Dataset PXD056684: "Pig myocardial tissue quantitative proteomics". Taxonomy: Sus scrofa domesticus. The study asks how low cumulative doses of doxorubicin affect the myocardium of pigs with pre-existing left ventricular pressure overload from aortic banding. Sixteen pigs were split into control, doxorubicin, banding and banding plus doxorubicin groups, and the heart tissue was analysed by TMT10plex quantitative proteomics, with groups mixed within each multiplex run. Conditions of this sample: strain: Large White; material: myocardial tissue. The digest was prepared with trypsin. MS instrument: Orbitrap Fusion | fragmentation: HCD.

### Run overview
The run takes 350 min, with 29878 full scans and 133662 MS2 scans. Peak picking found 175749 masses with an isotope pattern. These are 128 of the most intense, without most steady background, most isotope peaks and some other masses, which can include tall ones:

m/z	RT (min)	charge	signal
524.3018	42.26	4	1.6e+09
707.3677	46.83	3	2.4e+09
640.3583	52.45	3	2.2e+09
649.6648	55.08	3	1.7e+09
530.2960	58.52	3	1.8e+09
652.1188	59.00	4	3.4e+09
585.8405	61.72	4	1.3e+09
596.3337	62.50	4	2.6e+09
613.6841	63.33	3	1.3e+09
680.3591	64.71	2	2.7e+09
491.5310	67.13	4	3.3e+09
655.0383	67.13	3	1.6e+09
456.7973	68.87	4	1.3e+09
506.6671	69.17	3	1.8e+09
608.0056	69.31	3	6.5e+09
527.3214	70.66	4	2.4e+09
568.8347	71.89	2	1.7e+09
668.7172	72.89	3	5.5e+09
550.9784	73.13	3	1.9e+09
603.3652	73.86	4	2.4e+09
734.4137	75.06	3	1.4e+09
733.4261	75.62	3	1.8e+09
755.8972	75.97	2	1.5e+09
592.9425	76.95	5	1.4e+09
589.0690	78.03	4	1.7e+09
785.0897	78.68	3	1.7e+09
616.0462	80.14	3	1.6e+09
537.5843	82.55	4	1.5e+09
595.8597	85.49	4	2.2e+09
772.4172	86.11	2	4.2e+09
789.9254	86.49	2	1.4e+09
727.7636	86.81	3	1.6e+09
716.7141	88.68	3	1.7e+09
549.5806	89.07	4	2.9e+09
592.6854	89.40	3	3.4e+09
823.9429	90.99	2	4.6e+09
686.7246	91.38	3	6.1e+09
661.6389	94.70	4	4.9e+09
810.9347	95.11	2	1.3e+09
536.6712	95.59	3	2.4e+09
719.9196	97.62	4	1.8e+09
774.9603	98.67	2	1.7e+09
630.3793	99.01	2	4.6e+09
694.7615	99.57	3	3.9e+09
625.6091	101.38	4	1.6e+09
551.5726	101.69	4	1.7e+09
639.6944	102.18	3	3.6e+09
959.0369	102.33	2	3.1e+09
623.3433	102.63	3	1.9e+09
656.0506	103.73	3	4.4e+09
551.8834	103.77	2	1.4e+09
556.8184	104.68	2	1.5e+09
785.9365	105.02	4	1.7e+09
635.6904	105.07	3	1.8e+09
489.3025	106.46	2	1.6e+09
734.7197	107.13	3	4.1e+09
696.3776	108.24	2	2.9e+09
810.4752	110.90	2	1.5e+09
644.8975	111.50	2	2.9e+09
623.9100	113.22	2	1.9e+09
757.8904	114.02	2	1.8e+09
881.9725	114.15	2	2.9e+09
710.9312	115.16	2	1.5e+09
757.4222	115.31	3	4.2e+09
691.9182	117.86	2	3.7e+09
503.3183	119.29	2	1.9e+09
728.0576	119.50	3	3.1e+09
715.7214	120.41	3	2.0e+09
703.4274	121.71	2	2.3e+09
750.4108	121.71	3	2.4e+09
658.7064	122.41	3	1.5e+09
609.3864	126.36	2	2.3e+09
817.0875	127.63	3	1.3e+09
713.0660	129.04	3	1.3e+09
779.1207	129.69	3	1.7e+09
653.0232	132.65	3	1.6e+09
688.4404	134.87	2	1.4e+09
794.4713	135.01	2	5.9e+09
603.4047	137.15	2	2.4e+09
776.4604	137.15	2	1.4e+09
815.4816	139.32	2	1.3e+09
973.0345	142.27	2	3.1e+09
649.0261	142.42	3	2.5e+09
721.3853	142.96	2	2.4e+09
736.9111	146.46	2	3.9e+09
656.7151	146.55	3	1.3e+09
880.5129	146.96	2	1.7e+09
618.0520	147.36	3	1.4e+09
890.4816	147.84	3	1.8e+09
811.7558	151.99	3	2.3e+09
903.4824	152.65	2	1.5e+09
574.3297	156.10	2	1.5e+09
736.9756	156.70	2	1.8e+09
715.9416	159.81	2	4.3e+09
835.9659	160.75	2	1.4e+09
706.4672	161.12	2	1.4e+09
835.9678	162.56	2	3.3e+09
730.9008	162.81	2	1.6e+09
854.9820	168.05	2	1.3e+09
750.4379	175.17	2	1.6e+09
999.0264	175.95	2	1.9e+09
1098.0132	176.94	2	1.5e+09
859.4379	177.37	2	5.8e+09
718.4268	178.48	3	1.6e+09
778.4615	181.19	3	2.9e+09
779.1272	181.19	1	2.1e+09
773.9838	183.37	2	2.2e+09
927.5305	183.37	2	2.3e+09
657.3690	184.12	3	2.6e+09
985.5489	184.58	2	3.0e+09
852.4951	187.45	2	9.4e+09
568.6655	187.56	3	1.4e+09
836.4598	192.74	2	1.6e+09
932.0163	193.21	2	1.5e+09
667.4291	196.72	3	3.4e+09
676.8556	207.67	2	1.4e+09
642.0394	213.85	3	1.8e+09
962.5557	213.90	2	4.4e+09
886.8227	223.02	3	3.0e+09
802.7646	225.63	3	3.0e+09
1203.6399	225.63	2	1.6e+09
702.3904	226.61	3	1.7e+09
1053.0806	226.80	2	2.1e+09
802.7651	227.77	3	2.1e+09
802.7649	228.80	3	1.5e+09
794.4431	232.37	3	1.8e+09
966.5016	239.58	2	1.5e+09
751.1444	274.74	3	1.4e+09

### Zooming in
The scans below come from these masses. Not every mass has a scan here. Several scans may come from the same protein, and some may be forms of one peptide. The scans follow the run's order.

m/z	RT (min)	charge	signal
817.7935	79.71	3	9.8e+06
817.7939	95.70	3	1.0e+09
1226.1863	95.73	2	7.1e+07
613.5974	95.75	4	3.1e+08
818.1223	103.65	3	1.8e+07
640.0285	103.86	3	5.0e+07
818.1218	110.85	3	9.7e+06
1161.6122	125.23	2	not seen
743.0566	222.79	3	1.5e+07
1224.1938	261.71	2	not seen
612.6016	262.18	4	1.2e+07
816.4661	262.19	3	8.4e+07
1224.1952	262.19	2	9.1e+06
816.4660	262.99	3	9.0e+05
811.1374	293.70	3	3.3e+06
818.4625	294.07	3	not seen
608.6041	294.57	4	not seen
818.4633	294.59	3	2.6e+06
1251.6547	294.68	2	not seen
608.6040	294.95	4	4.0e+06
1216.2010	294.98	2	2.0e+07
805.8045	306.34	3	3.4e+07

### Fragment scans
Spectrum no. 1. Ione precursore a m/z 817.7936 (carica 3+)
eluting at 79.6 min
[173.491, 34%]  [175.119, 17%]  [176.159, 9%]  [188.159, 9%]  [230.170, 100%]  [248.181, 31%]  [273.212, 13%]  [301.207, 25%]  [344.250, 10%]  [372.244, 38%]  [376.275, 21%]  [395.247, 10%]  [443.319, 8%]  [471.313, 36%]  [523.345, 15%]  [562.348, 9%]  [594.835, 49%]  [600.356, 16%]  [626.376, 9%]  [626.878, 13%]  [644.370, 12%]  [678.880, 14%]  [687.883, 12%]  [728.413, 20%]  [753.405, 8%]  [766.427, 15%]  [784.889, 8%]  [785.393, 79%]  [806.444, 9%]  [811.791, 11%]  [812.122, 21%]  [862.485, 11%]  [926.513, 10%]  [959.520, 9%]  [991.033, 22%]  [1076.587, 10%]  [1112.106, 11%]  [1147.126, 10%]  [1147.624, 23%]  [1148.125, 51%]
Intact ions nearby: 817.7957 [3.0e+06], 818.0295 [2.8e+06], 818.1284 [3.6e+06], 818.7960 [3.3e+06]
Top candidate: (+229.16)-AAVEQLTEEQK(+229.16)NEFK(+229.16) (99%)
Peak annotations: 230.170 [whole tag], 372.244 [b2], 471.313 [b3], 301.207 [b1], 991.033 [y12 2+], 376.275 [y1], 812.122 [prec-NH3 3+], 728.413 [b5], 600.356 [b4], 766.427 [y4], 523.345 [y2], 273.212 [a1], 626.878 [y6 2+ 13C], 862.485 [y10 2+], 811.791 [prec-H2O 3+], 344.250 [a2], 926.513 [y11 2+], 562.348 [y5 2+], 626.376 [y6 2+], 443.319 [a3]

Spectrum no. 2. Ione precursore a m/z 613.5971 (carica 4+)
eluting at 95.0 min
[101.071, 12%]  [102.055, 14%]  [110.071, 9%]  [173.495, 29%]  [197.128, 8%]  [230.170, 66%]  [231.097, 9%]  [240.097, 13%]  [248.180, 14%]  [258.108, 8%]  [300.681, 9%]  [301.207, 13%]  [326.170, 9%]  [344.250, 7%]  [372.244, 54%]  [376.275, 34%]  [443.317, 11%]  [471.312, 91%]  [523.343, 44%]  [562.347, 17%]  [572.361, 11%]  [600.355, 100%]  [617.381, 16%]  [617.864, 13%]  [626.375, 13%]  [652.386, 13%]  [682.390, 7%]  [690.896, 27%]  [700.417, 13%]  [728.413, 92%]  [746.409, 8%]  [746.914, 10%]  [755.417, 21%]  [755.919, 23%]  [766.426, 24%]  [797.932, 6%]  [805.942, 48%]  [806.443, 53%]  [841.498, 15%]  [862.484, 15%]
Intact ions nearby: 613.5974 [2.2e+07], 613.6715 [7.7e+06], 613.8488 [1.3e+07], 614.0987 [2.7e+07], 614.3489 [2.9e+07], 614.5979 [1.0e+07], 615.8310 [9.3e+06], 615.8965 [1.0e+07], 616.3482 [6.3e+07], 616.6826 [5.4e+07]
The same neutral mass as scan 1, in a different charge state, but 15 min later. Recurring here: that scan's b4, b5, y1, y2, y4, y5 2+, y6 2+ and y10 2+.
Top candidate: (+229.16)-AAVEQLTEEQK(+229.16)NEFK(+229.16) (99%)
Peak annotations: 600.355 [b4], 728.413 [b5], 471.312 [b3], 230.170 [whole tag], 372.244 [b2], 806.443 [y9 2+ 13C], 805.942 [y9 2+], 523.343 [y2], 376.275 [y1], 690.896 [y7 2+], 766.426 [y4], 755.919 [y8 2+ 13C], 755.417 [y8 2+], 562.347 [y5 2+], 862.484 [y10 2+], 841.498 [b6], 102.055 [Imm-E], 240.097 [internal EQ-H2O], 617.864 [y6-NH3 2+], 626.375 [y6 2+], 301.207 [b1], 700.417 [a5], 652.386 [y3], 101.071 [Imm-Q], 572.361 [a4], 443.317 [a3], 746.914 [y8-H2O 2+ 13C], 231.097 [internal TE], 746.409 [y8-H2O 2+], 258.108 [internal EQ], 682.390 [y7-NH3 2+], 344.250 [a2]

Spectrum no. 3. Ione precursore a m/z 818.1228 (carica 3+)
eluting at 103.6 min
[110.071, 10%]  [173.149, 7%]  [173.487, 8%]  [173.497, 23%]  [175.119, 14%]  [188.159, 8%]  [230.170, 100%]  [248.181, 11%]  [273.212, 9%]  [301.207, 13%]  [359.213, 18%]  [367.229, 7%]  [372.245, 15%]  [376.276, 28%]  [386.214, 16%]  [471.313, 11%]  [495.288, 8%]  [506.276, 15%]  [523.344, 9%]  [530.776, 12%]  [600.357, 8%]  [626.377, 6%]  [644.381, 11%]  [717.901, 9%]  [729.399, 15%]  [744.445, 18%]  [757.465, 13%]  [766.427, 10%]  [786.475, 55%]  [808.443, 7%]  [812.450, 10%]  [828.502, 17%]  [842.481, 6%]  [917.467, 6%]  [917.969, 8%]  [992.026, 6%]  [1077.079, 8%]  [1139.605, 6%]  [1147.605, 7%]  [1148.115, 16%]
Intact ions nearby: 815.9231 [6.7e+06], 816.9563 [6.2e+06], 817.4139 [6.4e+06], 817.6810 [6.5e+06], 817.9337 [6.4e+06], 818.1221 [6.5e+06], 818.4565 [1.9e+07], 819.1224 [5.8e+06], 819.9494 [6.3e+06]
Compared with scan 2, the neutral mass is about 0.99 Da heavier. Shared peaks include scan 2's b1, b2, b3, b4, y1, y2, y4 and y6 2+. Moved by the same mass: scan 2's b5 to 729.399, b6 to 842.481.
Top candidate: (+229.16)-AAVEQ(+0.98)LTEEQK(+229.16)NEFK(+229.16) (99%)
Peak annotations: 230.170 [whole tag], 376.276 [y1], 729.399 [b5], 372.245 [b2], 301.207 [b1], 471.313 [b3], 766.427 [y4], 812.450 [prec-NH3 3+], 273.212 [a1], 523.344 [y2], 600.357 [b4], 626.377 [y6 2+], 842.481 [b6]

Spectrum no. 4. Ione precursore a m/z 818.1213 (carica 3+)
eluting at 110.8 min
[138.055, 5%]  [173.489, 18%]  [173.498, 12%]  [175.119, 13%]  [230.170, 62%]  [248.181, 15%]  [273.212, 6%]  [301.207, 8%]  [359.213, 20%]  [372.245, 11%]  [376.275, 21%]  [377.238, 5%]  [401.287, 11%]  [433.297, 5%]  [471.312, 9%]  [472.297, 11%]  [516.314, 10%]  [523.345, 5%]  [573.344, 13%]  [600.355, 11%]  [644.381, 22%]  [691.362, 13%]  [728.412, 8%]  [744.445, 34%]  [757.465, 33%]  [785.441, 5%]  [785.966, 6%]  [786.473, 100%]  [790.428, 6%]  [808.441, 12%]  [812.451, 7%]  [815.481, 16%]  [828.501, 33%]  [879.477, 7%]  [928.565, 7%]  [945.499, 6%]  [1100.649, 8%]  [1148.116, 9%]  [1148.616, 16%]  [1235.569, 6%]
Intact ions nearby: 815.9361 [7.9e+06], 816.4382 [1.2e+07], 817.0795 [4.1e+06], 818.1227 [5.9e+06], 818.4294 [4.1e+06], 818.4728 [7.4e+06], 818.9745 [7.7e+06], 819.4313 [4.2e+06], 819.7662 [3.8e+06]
Top candidate: (+229.16)-AAVEQLTEEQK(+229.16)N(+0.98)EFK(+229.16) (45%); (+229.16)-AAVEQLTEEQ(+0.98)K(+229.16)NEFK(+229.16) (35%); none of these (20%)
Localization is not certain.
Peak annotations, taking the likeliest candidate: 230.170 [whole tag], 376.275 [y1], 600.355 [b4], 372.245 [b2], 471.312 [b3], 301.207 [b1], 728.412 [b5], 812.451 [prec-NH3 3+], 273.212 [a1], 523.345 [y2]

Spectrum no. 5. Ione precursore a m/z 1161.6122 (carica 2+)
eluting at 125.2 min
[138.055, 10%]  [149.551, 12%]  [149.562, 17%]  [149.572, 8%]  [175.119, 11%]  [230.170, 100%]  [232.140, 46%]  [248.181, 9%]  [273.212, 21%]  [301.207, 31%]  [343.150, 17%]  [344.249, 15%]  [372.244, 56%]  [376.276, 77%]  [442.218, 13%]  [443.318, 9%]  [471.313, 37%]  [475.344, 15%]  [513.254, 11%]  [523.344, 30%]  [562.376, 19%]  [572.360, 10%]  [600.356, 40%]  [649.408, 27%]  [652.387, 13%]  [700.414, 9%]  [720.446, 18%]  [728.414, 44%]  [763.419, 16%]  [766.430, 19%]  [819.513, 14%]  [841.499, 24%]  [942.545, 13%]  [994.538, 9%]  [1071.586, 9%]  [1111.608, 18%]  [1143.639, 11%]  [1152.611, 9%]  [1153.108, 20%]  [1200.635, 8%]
Compared with scan 1, the neutral mass is about 129.15 Da lighter. Recurring here: scan 1's b1, b2, b3, b4, b5, y1, y2 and y4.
Top candidate: (+229.16)-AAVEQLTEEQK(+100.02)NEFK(+229.16) (90%)
Peak annotations: 230.170 [whole tag], 376.276 [y1], 372.244 [b2], 728.414 [b5], 600.356 [b4], 471.313 [b3], 301.207 [b1], 523.344 [y2], 841.499 [b6], 273.212 [a1], 1153.108 [prec-NH3 2+], 766.430 [y4], 344.249 [a2], 652.387 [y3], 942.545 [b7], 572.360 [a4], 443.318 [a3], 700.414 [a5], 994.538 [y5], 1071.586 [b8], 1152.611 [prec-H2O 2+], 1200.635 [b9]

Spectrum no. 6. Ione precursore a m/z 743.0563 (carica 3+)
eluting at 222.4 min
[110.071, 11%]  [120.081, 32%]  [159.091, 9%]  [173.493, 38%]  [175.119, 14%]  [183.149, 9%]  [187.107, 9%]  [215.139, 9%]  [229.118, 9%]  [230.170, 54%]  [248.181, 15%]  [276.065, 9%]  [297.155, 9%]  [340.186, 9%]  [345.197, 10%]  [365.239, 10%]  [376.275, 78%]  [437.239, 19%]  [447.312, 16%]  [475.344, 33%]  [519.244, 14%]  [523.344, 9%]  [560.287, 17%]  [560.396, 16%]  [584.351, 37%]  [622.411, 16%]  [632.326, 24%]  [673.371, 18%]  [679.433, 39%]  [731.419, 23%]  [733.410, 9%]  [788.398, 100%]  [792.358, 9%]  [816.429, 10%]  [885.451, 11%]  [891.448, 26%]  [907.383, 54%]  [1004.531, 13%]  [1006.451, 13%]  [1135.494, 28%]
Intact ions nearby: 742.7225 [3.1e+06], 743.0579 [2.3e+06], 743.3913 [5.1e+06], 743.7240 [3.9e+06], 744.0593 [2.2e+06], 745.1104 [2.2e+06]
Top candidate: no reliable match
Some peaks fit a peptide that may have been co-isolated: (+229.16)-C(+57.02)ELC(+57.02)DVELADLGFVK(+229.16), 3+, precursor 742.72. Ions: 376.275 [y1], 475.344 [y2], 519.244 [b2], 622.411 [y3], 632.326 [b3], 679.433 [y4], 792.358 [b4], 907.383 [b5], 1006.451 [b6], 1135.494 [b7]

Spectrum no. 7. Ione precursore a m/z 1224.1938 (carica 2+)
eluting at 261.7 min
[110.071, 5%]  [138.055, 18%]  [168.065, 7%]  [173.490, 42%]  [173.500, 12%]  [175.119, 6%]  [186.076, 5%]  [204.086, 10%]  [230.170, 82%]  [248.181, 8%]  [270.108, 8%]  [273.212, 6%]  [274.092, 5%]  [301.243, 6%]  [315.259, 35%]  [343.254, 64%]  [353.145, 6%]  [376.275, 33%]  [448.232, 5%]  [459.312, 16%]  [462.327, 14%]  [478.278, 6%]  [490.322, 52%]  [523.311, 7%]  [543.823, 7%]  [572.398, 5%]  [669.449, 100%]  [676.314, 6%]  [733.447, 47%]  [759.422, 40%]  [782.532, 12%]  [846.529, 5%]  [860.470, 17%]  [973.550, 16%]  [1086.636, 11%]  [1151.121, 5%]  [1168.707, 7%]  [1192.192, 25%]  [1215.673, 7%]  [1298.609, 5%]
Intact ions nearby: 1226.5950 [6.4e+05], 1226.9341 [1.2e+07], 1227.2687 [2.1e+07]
Top candidate: (+229.16)-IFPGDTILETGEVIPLM(+15.99)K(+229.16) (99%)
Peak annotations: 669.449 [y4-CH4SO], 230.170 [whole tag], 343.254 [b1], 490.322 [b2], 733.447 [y4], 759.422 [b5], 315.259 [a1], 376.275 [y1], 1192.192 [prec-CH4SO 2+], 860.470 [b6], 459.312 [y2-CH4SO], 973.550 [b7], 462.327 [a2], 782.532 [y5-CH4SO], 1086.636 [b8], 270.108 [internal PGD], 1215.673 [b9], 1168.707 [y9-CH4SO], 523.311 [y2], 846.529 [y5], 572.398 [y3-CH4SO]

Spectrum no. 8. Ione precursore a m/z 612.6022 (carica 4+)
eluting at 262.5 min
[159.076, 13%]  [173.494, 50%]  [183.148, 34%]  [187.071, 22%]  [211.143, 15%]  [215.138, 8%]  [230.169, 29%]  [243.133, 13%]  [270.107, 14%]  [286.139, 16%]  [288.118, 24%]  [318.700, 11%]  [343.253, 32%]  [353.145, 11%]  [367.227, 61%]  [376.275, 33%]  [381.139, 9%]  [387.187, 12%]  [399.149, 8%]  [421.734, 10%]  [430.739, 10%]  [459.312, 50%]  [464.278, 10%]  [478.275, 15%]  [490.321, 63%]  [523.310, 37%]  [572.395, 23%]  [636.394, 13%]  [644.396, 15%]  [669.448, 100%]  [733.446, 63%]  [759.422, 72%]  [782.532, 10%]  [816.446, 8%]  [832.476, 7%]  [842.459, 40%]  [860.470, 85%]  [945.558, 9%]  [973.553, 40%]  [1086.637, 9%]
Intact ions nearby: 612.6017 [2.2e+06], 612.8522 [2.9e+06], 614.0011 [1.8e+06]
Same neutral mass as scan 7, at another charge. Recurring here: scan 7's b2, b5, b6, b7, b8, y1, y2 and y4.
Top candidate: (+229.16)-IFPGDTILETGEVIPLM(+15.99)K(+229.16) (99%)
Peak annotations: 669.448 [y4-CH4SO], 860.470 [b6], 759.422 [b5], 733.446 [y4], 490.321 [b2], 367.227 [y4 2+], 459.312 [y2-CH4SO], 973.553 [b7], 842.459 [b6-H2O], 523.310 [y2], 183.148 [internal IP-CO], 376.275 [y1], 343.253 [b1], 230.169 [whole tag], 288.118 [internal ETG], 572.395 [y3-CH4SO], 187.071 [internal GE], 286.139 [internal GEV], 644.396 [b4], 211.143 [internal IP], 270.107 [internal PGD], 636.394 [y3], 243.133 [internal LE], 159.076 [internal TG], 387.187 [internal GDTI], 318.700 [y3 2+], 782.532 [y5-CH4SO], 945.558 [a7], 1086.637 [b8], 215.138 [internal TI], 832.476 [a6]

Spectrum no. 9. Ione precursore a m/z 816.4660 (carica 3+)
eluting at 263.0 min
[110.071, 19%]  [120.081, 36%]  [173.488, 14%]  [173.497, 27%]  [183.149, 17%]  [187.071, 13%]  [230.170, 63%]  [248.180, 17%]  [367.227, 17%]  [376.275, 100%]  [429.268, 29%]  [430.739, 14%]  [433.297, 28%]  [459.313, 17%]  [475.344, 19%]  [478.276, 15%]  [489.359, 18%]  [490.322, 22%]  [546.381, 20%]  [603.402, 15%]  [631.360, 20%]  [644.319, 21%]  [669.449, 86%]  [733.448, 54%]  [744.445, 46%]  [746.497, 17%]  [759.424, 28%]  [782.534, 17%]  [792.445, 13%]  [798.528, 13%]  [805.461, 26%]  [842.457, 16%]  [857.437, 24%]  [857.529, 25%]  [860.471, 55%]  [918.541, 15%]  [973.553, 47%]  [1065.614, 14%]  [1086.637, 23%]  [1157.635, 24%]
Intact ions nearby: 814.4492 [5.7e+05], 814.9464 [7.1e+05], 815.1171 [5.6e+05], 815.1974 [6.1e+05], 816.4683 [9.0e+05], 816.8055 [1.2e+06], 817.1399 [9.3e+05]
Same neutral mass as scan 7, in a different charge state. Recurring here: scan 7's b2, b5, b6, b7, b8, y1 and y4.
Top candidate: (+229.16)-IFPGDTILETGEVIPLM(+15.99)K(+229.16) (90%)
Peak annotations: 376.275 [y1], 669.449 [y4-CH4SO], 230.170 [whole tag], 860.471 [b6], 733.448 [y4], 973.553 [b7], 120.081 [Imm-F], 759.424 [b5], 1086.637 [b8], 490.322 [b2], 459.313 [y2-CH4SO], 782.534 [y5-CH4SO], 367.227 [y4 2+], 842.457 [b6-H2O]
Probably co-isolated: (+229.16)-QATTIIADNIIFLSDQVK(+229.16), 3+, precursor 816.81. Ions: 429.268 [b2], 475.344 [y2], 603.402 [y3], 631.360 [b4], 744.445 [b5], 805.461 [y5], 857.529 [b6], 918.541 [y6], 1065.614 [y7], 1157.635 [b9]

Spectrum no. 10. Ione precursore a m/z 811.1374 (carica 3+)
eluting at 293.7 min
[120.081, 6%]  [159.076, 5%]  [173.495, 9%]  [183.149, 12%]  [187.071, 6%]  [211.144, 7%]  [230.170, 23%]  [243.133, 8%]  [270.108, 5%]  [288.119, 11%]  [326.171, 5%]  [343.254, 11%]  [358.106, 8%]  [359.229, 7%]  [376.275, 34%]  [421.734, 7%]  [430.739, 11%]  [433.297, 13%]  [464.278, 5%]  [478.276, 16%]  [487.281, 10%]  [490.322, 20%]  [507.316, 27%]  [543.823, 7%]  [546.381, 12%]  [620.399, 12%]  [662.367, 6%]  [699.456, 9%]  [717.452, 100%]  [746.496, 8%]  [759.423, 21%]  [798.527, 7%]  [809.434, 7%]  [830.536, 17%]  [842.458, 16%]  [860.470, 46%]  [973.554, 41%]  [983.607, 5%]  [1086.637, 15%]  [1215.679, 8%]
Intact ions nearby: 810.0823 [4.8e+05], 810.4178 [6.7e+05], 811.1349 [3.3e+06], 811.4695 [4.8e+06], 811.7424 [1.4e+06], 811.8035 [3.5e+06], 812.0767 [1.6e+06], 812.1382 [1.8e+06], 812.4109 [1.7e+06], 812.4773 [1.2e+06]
Relative to scan 7, the neutral mass is about 15.98 Da lighter. Recurring here: scan 7's b1, b2, b5, b6, b7, b8, b9 and y1. Moved by the same mass: scan 7's y2 to 507.316, y4 to 717.452, y5 to 830.536.
Top candidate: (+229.16)-IFPGDTILETGEVIPLMK(+229.16) (99%)
Peak annotations: 717.452 [y4], 860.470 [b6], 973.554 [b7], 376.275 [y1], 507.316 [y2], 230.170 [whole tag], 759.423 [b5], 490.322 [b2], 830.536 [y5], 842.458 [b6-H2O], 1086.637 [b8], 183.149 [internal IP-CO], 620.399 [y3], 288.119 [internal ETG], 343.254 [b1], 1215.679 [b9], 243.133 [internal LE], 359.229 [y4 2+], 211.144 [internal IP], 187.071 [internal GE], 120.081 [Imm-F], 270.108 [internal PGD], 159.076 [internal TG]

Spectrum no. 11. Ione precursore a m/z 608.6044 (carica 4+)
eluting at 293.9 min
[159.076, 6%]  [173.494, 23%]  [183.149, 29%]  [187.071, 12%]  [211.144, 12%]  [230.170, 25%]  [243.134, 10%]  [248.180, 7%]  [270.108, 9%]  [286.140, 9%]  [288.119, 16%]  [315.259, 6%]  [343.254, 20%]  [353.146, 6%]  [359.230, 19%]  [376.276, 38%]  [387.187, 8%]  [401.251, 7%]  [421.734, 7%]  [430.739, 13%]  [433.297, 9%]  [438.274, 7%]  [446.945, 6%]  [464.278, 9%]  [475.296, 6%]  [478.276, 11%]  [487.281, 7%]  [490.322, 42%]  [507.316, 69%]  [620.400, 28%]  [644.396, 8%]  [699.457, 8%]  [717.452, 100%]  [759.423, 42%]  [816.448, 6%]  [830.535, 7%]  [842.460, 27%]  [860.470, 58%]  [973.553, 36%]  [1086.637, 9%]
Same neutral mass as scan 10, at another charge and at about the same time. Shared peaks include scan 10's b7, b8, y1, y2, y3, y4, y4 2+ and y5.
Top candidate: (+229.16)-IFPGDTILETGEVIPLMK(+229.16) (99%)
Peak annotations: 717.452 [y4], 507.316 [y2], 860.470 [b6], 490.322 [b2], 759.423 [b5], 376.276 [y1], 973.553 [b7], 183.149 [internal IP-CO], 620.400 [y3], 842.460 [b6-H2O], 230.170 [whole tag], 343.254 [b1], 359.230 [y4 2+], 288.119 [internal ETG], 187.071 [internal GE], 211.144 [internal IP], 243.134 [internal LE], 1086.637 [b8], 286.140 [internal GEV], 270.108 [internal PGD], 644.396 [b4], 387.187 [internal GDTI], 830.535 [y5], 159.076 [internal TG], 315.259 [a1]

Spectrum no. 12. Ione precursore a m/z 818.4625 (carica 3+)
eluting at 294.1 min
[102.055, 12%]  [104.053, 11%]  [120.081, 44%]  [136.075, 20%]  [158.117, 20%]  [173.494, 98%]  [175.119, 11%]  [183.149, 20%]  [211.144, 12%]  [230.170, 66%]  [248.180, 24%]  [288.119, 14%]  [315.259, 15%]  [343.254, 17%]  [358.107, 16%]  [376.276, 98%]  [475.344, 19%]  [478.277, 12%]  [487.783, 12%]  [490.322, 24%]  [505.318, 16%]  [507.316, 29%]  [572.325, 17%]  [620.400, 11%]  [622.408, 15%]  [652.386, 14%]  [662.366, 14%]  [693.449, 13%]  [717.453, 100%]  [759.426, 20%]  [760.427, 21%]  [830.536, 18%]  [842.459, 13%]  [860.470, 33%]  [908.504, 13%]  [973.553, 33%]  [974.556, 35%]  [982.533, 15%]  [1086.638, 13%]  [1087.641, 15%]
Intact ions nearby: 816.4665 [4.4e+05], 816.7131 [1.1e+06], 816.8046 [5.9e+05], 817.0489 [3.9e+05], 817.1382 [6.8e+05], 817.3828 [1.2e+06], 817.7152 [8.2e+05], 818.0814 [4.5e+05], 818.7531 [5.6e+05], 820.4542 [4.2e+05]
Relative to scan 10, this peptide measures about 21.98 Da heavier. The peaks in common include that scan's b6, b7, b8, y1, y2, y3, y4 and y5.
Top candidate: (+229.16)-IFPGDTILETGEVIPLMK(+229.16) with a sodium ion in place of a proton (+21.982 Da) (unlocalised) (90%)
Peak annotations: 717.453 [y4], 376.276 [y1], 230.170 [whole tag], 120.081 [Imm-F], 974.556 [b7 13C], 973.553 [b7], 860.470 [b6], 507.316 [y2], 490.322 [b2], 183.149 [internal IP-CO], 759.426 [b5], 830.536 [y5], 343.254 [b1], 315.259 [a1], 982.533 [y16 2+], 1087.641 [b8 13C], 288.119 [internal ETG], 1086.638 [b8], 842.459 [b6-H2O], 102.055 [Imm-E], 211.144 [internal IP], 620.400 [y3], 104.053 [Imm-M]

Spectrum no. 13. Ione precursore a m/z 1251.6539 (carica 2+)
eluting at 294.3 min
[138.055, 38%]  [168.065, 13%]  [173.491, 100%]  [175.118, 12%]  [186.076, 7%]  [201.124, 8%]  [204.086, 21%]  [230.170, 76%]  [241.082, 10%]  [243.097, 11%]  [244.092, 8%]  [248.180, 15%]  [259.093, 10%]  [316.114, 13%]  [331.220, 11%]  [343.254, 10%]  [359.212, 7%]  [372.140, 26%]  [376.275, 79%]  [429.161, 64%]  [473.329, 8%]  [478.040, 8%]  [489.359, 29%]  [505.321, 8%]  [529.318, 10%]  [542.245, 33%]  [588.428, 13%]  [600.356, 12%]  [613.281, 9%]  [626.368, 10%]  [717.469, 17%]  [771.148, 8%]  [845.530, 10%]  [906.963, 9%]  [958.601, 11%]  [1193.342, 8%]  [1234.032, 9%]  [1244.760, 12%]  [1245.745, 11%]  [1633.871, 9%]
Top candidate: (+42.01)-AEEGIAAGGVM(+15.99)DVNTALQEVLK(+229.16) (99%)
Peak annotations: 376.275 [y1], 230.170 [whole tag], 429.161 [b4], 542.245 [b5], 489.359 [y2], 372.140 [b3], 717.469 [y4], 316.114 [internal EEG], 588.428 [y3], 243.097 [b2], 845.530 [y5], 241.082 [internal EE-H2O], 259.093 [internal EE], 613.281 [b6]

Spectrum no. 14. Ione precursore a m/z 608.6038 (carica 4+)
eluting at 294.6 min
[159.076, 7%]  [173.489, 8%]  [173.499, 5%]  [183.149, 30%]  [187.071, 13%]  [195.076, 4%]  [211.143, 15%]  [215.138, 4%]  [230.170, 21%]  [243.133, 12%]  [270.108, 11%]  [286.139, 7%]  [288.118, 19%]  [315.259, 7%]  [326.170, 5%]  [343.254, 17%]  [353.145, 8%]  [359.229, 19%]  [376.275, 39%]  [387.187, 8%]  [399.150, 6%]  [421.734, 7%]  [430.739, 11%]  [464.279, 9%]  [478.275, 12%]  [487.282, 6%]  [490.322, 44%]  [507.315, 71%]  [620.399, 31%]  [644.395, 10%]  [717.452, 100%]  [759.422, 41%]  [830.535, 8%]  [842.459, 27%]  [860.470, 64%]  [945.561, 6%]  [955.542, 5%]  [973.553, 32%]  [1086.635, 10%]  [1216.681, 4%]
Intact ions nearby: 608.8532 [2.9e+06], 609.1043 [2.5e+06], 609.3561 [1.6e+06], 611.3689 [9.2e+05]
The same precursor as scan 11. Recurring here: scan 11's b7, b8, y1, y2, y3, y4, y4 2+ and y5.
Top candidate: (+229.16)-IFPGDTILETGEVIPLMK(+229.16) (99%)
Peak annotations: 717.452 [y4], 507.315 [y2], 860.470 [b6], 490.322 [b2], 759.422 [b5], 376.275 [y1], 973.553 [b7], 620.399 [y3], 183.149 [internal IP-CO], 842.459 [b6-H2O], 230.170 [whole tag], 359.229 [y4 2+], 288.118 [internal ETG], 343.254 [b1], 211.143 [internal IP], 187.071 [internal GE], 243.133 [internal LE], 270.108 [internal PGD], 1086.635 [b8], 644.395 [b4], 830.535 [y5], 387.187 [internal GDTI], 286.139 [internal GEV], 159.076 [internal TG], 315.259 [a1], 945.561 [a7], 955.542 [b7-H2O], 215.138 [internal TI]

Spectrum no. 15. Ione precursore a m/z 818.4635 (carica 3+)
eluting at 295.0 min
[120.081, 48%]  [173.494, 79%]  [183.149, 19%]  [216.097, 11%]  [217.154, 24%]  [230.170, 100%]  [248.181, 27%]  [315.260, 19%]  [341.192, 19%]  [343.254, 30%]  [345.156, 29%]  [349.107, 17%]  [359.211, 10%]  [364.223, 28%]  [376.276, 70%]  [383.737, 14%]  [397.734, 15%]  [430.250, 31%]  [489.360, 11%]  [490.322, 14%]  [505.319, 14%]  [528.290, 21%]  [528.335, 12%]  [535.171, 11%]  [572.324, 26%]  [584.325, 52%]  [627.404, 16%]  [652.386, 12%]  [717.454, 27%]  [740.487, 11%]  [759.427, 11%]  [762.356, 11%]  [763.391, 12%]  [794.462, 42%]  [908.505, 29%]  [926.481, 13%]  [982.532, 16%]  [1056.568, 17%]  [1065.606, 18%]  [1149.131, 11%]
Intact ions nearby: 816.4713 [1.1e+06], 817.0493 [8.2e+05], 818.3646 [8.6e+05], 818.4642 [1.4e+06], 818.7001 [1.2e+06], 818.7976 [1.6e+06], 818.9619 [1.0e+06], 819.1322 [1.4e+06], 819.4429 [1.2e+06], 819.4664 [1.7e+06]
Top candidate: (+229.16)-IFPGDTILETGEVIPLMK(+229.16) with a sodium ion in place of a proton (+21.982 Da); the site is not settled (40%); (+229.16)-LFHERTFVQELERYK(+229.16) (5%); none of these (55%)
Another sequence also explains some of the peaks.
Peak annotations, taking the likeliest candidate: 230.170 [whole tag], 376.276 [y1], 120.081 [Imm-F], 343.254 [b1], 717.454 [y4], 315.260 [a1], 982.532 [y16 2+], 490.322 [b2], 759.427 [b5]

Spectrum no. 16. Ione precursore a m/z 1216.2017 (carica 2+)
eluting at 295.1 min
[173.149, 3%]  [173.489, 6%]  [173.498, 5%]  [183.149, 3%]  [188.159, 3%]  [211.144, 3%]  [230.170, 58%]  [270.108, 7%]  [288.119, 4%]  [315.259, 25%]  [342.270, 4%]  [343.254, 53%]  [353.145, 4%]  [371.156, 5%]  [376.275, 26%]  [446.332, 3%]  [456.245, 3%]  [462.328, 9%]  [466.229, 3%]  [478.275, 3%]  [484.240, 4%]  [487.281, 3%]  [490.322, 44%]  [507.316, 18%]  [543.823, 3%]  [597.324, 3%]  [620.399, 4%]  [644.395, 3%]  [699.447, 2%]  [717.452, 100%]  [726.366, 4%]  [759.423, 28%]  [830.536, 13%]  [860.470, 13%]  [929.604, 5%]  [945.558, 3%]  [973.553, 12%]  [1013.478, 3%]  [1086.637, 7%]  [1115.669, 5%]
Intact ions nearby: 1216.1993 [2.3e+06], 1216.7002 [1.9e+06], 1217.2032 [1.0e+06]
The same neutral mass as scan 11, in a different charge state. Shared peaks include that scan's b6, b7, b8, y1, y2, y3, y4 and y5.
Top candidate: (+229.16)-IFPGDTILETGEVIPLMK(+229.16) (99%)
Peak annotations: 717.452 [y4], 230.170 [whole tag], 343.254 [b1], 490.322 [b2], 759.423 [b5], 376.275 [y1], 315.259 [a1], 507.316 [y2], 830.536 [y5], 860.470 [b6], 973.553 [b7], 462.328 [a2], 1086.637 [b8], 270.108 [internal PGD], 371.156 [internal PGDT], 929.604 [y6], 1115.669 [y8], 484.240 [internal PGDTI], 620.399 [y3], 288.119 [internal ETG], 597.324 [internal PGDTIL], 211.144 [internal IP], 644.395 [b4], 945.558 [a7], 183.149 [internal IP-CO]

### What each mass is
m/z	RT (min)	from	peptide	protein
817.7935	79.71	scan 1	(+229.16)-AAVEQLTEEQK(+229.16)NEFK(+229.16)	TNNC1
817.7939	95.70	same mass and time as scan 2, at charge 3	(+229.16)-AAVEQLTEEQK(+229.16)NEFK(+229.16)	TNNC1
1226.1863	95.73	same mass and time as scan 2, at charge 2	(+229.16)-AAVEQLTEEQK(+229.16)NEFK(+229.16)	TNNC1
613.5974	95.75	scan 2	(+229.16)-AAVEQLTEEQK(+229.16)NEFK(+229.16)	TNNC1
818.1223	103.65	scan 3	(+229.16)-AAVEQ(+0.98)LTEEQK(+229.16)NEFK(+229.16)	TNNC1
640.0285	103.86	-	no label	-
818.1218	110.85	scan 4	(+229.16)-AAVEQLTEEQK(+229.16)N(+0.98)EFK(+229.16) (site uncertain)	TNNC1
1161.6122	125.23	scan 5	(+229.16)-AAVEQLTEEQK(+100.02)NEFK(+229.16)	TNNC1
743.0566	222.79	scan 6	no label	-
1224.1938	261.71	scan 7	(+229.16)-IFPGDTILETGEVIPLM(+15.99)K(+229.16)	NADH dehydrogenase [ubiquinone] 1 beta subcomplex subunit 6 (Q2EN80)
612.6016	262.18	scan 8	(+229.16)-IFPGDTILETGEVIPLM(+15.99)K(+229.16)	NADH dehydrogenase [ubiquinone] 1 beta subcomplex subunit 6 (Q2EN80)
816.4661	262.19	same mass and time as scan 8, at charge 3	(+229.16)-IFPGDTILETGEVIPLM(+15.99)K(+229.16)	NADH dehydrogenase [ubiquinone] 1 beta subcomplex subunit 6 (Q2EN80)
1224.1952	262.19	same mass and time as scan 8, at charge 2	(+229.16)-IFPGDTILETGEVIPLM(+15.99)K(+229.16)	NADH dehydrogenase [ubiquinone] 1 beta subcomplex subunit 6 (Q2EN80)
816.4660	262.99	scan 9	(+229.16)-IFPGDTILETGEVIPLM(+15.99)K(+229.16)	NADH dehydrogenase [ubiquinone] 1 beta subcomplex subunit 6 (Q2EN80)
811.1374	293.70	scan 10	(+229.16)-IFPGDTILETGEVIPLMK(+229.16)	NADH dehydrogenase [ubiquinone] 1 beta subcomplex subunit 6 (Q2EN80)
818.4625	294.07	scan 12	(+229.16)-IFPGDTILETGEVIPLMK(+229.16) and a sodium ion in place of a proton (+21.982 Da), position not fixed by the fragments	NADH dehydrogenase [ubiquinone] 1 beta subcomplex subunit 6 (Q2EN80)
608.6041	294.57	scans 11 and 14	(+229.16)-IFPGDTILETGEVIPLMK(+229.16)	NADH dehydrogenase [ubiquinone] 1 beta subcomplex subunit 6 (Q2EN80)
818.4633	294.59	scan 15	(+229.16)-IFPGDTILETGEVIPLMK(+229.16) and a sodium ion in place of a proton (+21.982 Da), position not fixed by the fragments (only a guess)	NADH dehydrogenase [ubiquinone] 1 beta subcomplex subunit 6 (Q2EN80), if the peptide is right
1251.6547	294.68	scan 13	(+42.01)-AEEGIAAGGVM(+15.99)DVNTALQEVLK(+229.16)	RPS12
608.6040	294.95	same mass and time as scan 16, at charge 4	(+229.16)-IFPGDTILETGEVIPLMK(+229.16)	NADH dehydrogenase [ubiquinone] 1 beta subcomplex subunit 6 (Q2EN80)
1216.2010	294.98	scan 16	(+229.16)-IFPGDTILETGEVIPLMK(+229.16)	NADH dehydrogenase [ubiquinone] 1 beta subcomplex subunit 6 (Q2EN80)
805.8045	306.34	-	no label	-